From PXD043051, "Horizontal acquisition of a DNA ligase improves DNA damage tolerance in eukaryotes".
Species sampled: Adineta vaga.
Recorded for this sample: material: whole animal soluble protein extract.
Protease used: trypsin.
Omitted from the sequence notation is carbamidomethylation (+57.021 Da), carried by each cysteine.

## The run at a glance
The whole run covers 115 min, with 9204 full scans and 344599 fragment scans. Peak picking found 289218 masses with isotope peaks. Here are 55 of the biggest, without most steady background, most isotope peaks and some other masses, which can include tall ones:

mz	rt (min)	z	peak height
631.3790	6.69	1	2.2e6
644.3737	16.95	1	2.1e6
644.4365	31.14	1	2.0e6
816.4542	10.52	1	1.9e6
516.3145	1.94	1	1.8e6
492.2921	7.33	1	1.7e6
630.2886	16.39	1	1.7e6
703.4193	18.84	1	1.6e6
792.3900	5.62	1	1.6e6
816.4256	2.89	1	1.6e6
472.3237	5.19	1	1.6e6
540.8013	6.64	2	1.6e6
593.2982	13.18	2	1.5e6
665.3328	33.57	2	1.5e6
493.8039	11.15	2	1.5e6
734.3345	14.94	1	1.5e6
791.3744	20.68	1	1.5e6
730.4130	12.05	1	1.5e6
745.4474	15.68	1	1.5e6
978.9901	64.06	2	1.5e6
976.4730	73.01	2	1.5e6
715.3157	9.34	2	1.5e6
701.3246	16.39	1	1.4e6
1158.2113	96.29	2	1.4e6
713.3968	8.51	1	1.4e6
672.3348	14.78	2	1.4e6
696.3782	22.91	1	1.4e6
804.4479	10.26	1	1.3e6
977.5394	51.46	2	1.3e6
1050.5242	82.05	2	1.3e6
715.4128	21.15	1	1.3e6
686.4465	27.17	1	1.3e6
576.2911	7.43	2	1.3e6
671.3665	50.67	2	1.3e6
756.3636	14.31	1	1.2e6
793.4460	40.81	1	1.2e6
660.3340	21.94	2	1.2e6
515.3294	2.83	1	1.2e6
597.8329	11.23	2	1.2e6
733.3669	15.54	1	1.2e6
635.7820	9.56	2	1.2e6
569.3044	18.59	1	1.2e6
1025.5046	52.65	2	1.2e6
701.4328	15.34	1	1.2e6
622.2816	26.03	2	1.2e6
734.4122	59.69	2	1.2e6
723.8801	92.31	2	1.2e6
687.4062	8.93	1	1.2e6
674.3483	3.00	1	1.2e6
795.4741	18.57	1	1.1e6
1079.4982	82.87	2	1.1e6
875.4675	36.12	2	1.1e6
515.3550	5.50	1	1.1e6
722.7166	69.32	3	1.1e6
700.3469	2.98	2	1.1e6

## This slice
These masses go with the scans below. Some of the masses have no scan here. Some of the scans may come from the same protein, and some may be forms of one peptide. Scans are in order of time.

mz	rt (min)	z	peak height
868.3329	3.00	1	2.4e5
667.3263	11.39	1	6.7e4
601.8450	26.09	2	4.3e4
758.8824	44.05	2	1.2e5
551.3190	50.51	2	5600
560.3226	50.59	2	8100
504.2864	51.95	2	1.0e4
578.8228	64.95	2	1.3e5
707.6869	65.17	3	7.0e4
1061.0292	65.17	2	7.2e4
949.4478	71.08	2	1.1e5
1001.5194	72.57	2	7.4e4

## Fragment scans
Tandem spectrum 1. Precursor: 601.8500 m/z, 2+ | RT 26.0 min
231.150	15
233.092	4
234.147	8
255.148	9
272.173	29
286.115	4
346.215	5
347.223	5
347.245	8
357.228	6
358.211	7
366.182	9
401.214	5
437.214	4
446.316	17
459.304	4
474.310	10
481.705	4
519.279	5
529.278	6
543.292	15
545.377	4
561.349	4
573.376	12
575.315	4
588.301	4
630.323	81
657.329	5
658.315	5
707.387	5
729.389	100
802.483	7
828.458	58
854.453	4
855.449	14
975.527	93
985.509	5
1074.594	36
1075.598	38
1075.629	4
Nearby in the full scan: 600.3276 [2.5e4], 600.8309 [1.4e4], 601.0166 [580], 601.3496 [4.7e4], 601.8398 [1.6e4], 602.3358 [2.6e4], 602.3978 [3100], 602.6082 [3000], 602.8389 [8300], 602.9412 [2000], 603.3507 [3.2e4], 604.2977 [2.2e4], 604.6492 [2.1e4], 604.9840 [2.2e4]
Best match: KVFVVSAAEPR
Match probability: 0.99
Fragment ions:
* 272.173 = y2
* 401.214 = y3
* 543.292 = y5
* 630.323 = y6
* 729.389 = y7
* 828.458 = y8
* 975.527 = y9
* 1074.594 = y10
* 474.310 = b4
* 573.376 = b5
* 802.483 = b8
* 255.148 = y2-NH3
* 357.228 = b3-H2O
* 358.211 = b3-NH3
* 347.245 = a3
* 446.316 = a4
* 545.377 = a5
* 346.215 = int VFV
* 1075.598 = y10 isotope

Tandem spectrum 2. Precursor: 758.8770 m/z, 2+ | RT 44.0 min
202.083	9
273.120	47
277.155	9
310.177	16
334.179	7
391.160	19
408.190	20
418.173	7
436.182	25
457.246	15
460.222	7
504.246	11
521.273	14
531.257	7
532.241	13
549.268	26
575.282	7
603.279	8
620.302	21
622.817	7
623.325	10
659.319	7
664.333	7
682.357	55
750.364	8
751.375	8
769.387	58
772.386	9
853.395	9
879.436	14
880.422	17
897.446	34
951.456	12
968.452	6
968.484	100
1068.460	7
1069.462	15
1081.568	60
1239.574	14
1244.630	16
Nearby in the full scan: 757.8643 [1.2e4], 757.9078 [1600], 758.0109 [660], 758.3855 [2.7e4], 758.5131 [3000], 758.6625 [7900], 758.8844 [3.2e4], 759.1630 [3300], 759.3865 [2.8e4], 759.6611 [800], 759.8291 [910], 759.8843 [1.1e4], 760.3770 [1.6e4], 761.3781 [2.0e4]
Best match: SNAYLAQSPQFYK
Match probability: 0.99
Fragment ions:
* 310.177 = y2
* 457.246 = y3
* 682.357 = y5
* 769.387 = y6
* 897.446 = y7
* 968.484 = y8
* 1081.568 = y9
* 1244.630 = y10
* 622.817 = y10++
* 202.083 = b2
* 273.120 = b3
* 436.182 = b4
* 549.268 = b5
* 620.302 = b6
* 751.375 = y6-H2O
* 879.436 = y7-H2O
* 880.422 = y7-NH3
* 951.456 = y8-NH3
* 418.173 = b4-H2O
* 531.257 = b5-H2O
* 532.241 = b5-NH3
* 603.279 = b6-NH3
* 408.190 = a4
* 521.273 = a5
* 750.364 = p-NH3++
* 277.155 = int YL
* 460.222 = int SPQF

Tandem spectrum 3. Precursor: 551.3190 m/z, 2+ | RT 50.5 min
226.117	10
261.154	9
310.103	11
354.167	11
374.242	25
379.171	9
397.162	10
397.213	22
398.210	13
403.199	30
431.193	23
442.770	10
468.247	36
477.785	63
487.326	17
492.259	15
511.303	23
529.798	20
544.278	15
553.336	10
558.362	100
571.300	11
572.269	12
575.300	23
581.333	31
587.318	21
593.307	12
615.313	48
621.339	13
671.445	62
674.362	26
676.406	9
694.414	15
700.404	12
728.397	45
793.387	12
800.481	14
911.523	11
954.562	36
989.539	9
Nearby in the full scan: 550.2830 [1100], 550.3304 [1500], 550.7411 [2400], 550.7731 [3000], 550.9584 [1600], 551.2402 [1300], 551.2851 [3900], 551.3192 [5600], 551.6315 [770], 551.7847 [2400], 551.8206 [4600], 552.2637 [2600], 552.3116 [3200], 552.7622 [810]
Best match: FAT(-18.01)EIAIINK
Match probability: 0.85
Fragment ions:
* 261.154 = y2
* 374.242 = y3
* 487.326 = y4
* 558.362 = y5
* 671.445 = y6
* 800.481 = y7
* 954.562 = y9
* 477.785 = y9++
* 431.193 = b4
* 544.278 = b5
* 615.313 = b6
* 728.397 = b7
* 403.199 = a4
* 587.318 = a6
* 700.404 = a7

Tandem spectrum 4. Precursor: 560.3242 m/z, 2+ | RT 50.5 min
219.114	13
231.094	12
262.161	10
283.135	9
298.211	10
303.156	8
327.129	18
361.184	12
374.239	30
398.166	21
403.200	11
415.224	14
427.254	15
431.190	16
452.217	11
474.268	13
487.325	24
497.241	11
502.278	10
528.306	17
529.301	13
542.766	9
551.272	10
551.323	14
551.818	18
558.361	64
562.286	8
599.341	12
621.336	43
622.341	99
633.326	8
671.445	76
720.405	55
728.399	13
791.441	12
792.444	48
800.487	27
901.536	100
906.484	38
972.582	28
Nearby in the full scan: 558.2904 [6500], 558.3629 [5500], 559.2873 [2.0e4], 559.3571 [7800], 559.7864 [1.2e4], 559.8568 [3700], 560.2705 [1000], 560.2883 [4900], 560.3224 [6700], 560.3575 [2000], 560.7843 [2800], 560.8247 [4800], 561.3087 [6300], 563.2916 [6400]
Relative to scan 3, this peptide measures about 18.01 Da heavier. Shared peaks include that scan's y3, y4, y5, y6 and y7. Shifted by that mass: scan 3's b5 to 562.286, b6 to 633.326, y9 to 972.582.
Best match: FATEIAIINK
Match probability: 0.99
Fragment ions:
* 374.239 = y3
* 487.325 = y4
* 558.361 = y5
* 671.445 = y6
* 800.487 = y7
* 901.536 = y8
* 972.582 = y9
* 219.114 = b2
* 562.286 = b5
* 633.326 = b6
* 431.190 = b4-H2O
* 728.399 = b7-H2O
* 551.323 = p-H2O++
* 551.818 = p-NH3++
* 298.211 = int IAI
* 427.254 = int EIAI

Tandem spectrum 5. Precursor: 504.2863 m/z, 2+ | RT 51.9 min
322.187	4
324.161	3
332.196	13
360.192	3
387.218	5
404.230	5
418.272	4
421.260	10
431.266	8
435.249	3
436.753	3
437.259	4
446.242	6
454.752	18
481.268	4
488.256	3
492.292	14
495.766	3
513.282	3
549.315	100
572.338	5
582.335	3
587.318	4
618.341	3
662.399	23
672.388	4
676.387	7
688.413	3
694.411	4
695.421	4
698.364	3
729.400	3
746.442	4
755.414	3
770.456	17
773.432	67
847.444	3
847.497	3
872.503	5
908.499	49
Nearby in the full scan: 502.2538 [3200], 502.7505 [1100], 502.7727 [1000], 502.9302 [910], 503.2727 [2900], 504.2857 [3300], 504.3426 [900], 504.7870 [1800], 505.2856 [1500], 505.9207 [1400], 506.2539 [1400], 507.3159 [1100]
Best match: VYT(-18.01)IGAVFR
Match probability: 0.90
Fragment ions:
* 322.187 = y2
* 421.260 = y3
* 492.292 = y4
* 549.315 = y5
* 662.399 = y6
* 908.499 = y8
* 454.752 = y8++
* 587.318 = b6
* 404.230 = y3-NH3
* 446.242 = y8-NH3++
* 360.192 = int YT(-18.01)I

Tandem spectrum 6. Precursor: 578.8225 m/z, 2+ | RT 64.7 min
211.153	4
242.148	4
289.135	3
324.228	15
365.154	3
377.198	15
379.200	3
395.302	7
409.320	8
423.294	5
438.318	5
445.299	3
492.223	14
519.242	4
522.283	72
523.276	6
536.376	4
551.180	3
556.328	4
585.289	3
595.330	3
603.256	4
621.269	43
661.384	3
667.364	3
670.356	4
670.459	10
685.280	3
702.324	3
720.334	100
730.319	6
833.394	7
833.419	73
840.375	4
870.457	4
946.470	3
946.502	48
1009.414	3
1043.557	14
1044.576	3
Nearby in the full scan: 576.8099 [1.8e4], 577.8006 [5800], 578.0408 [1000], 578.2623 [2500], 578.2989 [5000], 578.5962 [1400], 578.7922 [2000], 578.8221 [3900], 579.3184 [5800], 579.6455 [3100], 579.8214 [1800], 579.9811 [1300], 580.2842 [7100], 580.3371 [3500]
Best match: LPLLVEDAMR
Match probability: 0.99
Fragment ions:
* 377.198 = y3
* 492.223 = y4
* 621.269 = y5
* 720.334 = y6
* 833.419 = y7
* 946.502 = y8
* 1043.557 = y9
* 522.283 = y9++
* 324.228 = b3
* 536.376 = b5
* 289.135 = y2-NH3
* 603.256 = y5-H2O
* 702.324 = y6-H2O
* 423.294 = int PLLV
* 667.364 = int PLLVED

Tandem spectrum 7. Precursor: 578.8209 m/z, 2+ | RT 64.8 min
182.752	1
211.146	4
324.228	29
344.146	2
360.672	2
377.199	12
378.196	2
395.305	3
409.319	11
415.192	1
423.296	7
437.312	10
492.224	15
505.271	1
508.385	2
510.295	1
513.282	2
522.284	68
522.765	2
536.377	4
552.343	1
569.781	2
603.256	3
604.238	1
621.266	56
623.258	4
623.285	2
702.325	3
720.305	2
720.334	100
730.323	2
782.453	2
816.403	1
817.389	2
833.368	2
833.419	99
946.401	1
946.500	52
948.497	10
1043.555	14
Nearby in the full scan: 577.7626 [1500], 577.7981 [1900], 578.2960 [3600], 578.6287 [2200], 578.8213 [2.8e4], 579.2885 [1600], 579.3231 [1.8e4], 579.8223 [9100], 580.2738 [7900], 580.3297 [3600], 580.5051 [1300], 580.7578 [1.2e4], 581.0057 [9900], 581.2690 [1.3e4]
Same precursor as scan 6 and at about the same time. The peaks in common include that scan's y3, y4, y5, y6, y7, y8, y9 and y9++.
Best match: LPLLVEDAMR
Match probability: 0.99
Fragment ions:
* 377.199 = y3
* 492.224 = y4
* 621.266 = y5
* 720.334 = y6
* 360.672 = y6++
* 833.419 = y7
* 946.500 = y8
* 1043.555 = y9
* 522.284 = y9++
* 211.146 = b2
* 324.228 = b3
* 437.312 = b4
* 536.377 = b5
* 603.256 = y5-H2O
* 604.238 = y5-NH3
* 702.325 = y6-H2O
* 409.319 = a4
* 508.385 = a5
* 344.146 = int VED
* 423.296 = int PLLV
* 552.343 = int PLLVE

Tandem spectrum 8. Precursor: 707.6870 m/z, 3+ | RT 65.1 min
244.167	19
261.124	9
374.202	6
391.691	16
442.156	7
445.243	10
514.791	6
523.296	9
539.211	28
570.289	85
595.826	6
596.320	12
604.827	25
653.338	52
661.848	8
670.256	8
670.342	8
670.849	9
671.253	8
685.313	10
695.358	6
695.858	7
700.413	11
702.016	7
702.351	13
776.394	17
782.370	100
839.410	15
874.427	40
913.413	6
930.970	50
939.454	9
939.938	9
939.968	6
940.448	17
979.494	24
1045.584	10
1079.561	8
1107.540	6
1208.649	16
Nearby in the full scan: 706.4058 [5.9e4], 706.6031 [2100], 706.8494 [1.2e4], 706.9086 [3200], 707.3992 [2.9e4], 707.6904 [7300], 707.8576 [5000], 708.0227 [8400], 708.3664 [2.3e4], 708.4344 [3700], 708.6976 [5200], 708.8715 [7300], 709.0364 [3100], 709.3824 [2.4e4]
Best match: YPLAVRPFYTMPDPNN(+0.98)PK
Match probability: 0.65
Competing matches: YPLAVRPFYTMPDPN(+0.98)NPK (0.35)
Fragment ions, assuming the first:
* 244.167 = y2
* 570.289 = y5
* 685.313 = y6
* 782.370 = y7
* 391.691 = y7++
* 913.413 = y8
* 874.427 = y15++
* 930.970 = y16++
* 979.494 = y17++
* 653.338 = y17+++
* 261.124 = b2
* 374.202 = b3
* 445.243 = b4
* 700.413 = b6
* 1208.649 = b10
* 604.827 = b10++
* 670.342 = b11++
* 776.394 = b13++
* 939.454 = b16++
* 595.826 = b10-H2O++
* 596.320 = b10-NH3++
* 702.016 = p-NH3+++
* 442.156 = int DPNN(+0.98)
* 539.211 = int PDPNN(+0.98)
* 670.849 = b11++ isotope
* 702.351 = p-NH3+++ isotope

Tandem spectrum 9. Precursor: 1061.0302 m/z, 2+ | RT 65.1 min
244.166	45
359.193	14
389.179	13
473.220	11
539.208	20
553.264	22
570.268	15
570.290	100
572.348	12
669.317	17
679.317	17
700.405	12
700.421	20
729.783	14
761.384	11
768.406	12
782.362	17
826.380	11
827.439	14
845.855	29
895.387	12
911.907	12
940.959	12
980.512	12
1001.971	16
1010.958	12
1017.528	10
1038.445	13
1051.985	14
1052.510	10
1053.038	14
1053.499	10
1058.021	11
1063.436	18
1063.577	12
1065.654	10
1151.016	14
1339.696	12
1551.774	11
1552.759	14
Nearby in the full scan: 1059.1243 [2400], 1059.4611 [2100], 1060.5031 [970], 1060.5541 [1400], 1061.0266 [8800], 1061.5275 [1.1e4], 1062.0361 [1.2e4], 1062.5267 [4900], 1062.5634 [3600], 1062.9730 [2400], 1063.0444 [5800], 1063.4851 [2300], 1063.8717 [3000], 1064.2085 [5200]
Best match: YPLAVRPFYTMPDPNN(+0.98)PK
Match probability: 0.75
Fragment ions:
* 244.166 = y2
* 359.193 = y3
* 570.290 = y5
* 782.362 = y7
* 700.421 = b6
* 1339.696 = b11
* 1551.774 = b13
* 553.264 = y5-NH3
* 895.387 = y8-H2O
* 1052.510 = p-NH3++
* 539.208 = int PDPNN(+0.98)

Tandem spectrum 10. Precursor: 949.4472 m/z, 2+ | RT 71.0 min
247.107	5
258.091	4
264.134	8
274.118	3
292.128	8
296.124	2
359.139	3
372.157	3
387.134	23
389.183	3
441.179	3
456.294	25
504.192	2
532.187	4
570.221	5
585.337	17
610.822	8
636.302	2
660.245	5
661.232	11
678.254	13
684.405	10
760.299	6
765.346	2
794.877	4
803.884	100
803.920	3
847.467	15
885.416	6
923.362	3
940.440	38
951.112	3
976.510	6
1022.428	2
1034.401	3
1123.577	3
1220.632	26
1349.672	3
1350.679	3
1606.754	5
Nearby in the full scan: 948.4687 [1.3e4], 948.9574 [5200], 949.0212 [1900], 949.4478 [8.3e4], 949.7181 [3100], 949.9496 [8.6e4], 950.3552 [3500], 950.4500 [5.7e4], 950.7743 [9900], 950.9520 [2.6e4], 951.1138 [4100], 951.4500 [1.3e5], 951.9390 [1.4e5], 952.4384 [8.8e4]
Best match: unidentified

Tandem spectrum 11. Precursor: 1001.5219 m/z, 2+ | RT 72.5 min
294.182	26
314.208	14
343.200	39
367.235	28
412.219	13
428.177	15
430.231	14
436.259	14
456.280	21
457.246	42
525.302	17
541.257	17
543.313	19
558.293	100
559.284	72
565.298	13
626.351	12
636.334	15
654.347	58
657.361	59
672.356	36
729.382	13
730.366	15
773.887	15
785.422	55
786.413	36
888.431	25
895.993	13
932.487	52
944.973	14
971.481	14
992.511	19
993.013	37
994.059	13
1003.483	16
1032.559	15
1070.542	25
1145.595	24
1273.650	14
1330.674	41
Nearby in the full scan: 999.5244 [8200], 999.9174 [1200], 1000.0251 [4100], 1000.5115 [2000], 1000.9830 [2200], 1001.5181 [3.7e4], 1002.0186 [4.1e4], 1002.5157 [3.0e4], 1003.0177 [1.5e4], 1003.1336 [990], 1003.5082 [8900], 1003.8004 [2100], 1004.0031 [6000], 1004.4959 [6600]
Best match: IISAASEGGANVFQVTYFK
Match probability: 0.99
Fragment ions:
* 294.182 = y2
* 457.246 = y3
* 558.293 = y4
* 657.361 = y5
* 785.422 = y6
* 932.487 = y7
* 1145.595 = y9
* 1273.650 = y11
* 1330.674 = y12
* 730.366 = y13++
* 773.887 = y14++
* 888.431 = y17++
* 944.973 = y18++
* 314.208 = b3
* 456.280 = b5
* 543.313 = b6
* 672.356 = b7
* 729.382 = b8
* 786.413 = b9
* 971.481 = b11
* 1070.542 = b12
* 541.257 = y4-NH3
* 367.235 = b4-H2O
* 525.302 = b6-H2O
* 654.347 = b7-H2O
* 992.511 = p-H2O++
* 993.013 = p-NH3++
* 343.200 = int ISAA

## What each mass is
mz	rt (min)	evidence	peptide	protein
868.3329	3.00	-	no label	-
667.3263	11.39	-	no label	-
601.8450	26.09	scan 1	KVFVVSAAEPR	Aspartate--tRNA ligase, cytoplasmic (A0A814QS30)
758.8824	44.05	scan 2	SNAYLAQSPQFYK	Aspartate--tRNA ligase, cytoplasmic (A0A814QS30)
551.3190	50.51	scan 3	FAT(-18.01)EIAIINK	Aspartate--tRNA ligase, cytoplasmic (A0A814QS30)
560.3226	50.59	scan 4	FATEIAIINK	Aspartate--tRNA ligase, cytoplasmic (A0A814QS30)
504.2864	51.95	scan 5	VYT(-18.01)IGAVFR	Aspartate--tRNA ligase, cytoplasmic (A0A814QS30)
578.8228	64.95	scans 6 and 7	LPLLVEDAMR	Aspartate--tRNA ligase, cytoplasmic (A0A814QS30)
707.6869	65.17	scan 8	YPLAVRPFYTMPDPNN(+0.98)PK (site uncertain)	Aspartate--tRNA ligase, cytoplasmic (A0A814QS30)
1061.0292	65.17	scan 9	YPLAVRPFYTMPDPNN(+0.98)PK (uncertain)	Aspartate--tRNA ligase, cytoplasmic (A0A814QS30), if the peptide is right
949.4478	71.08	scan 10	no label	-
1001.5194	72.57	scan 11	IISAASEGGANVFQVTYFK	Aspartate--tRNA ligase, cytoplasmic (A0A814QS30)

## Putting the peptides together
- Scans 1, 2, 3, 4, 5, 6, 7, 8 and 11: 7 peptides of Aspartate--tRNA ligase, cytoplasmic (EDS130_LOCUS21178, A0A814QS30, Adineta ricciae). These scans cover residues 143-163, 227-258, 269-277, 325-334 and 398-415 of its 505 residues. Scan 9 may belong here too.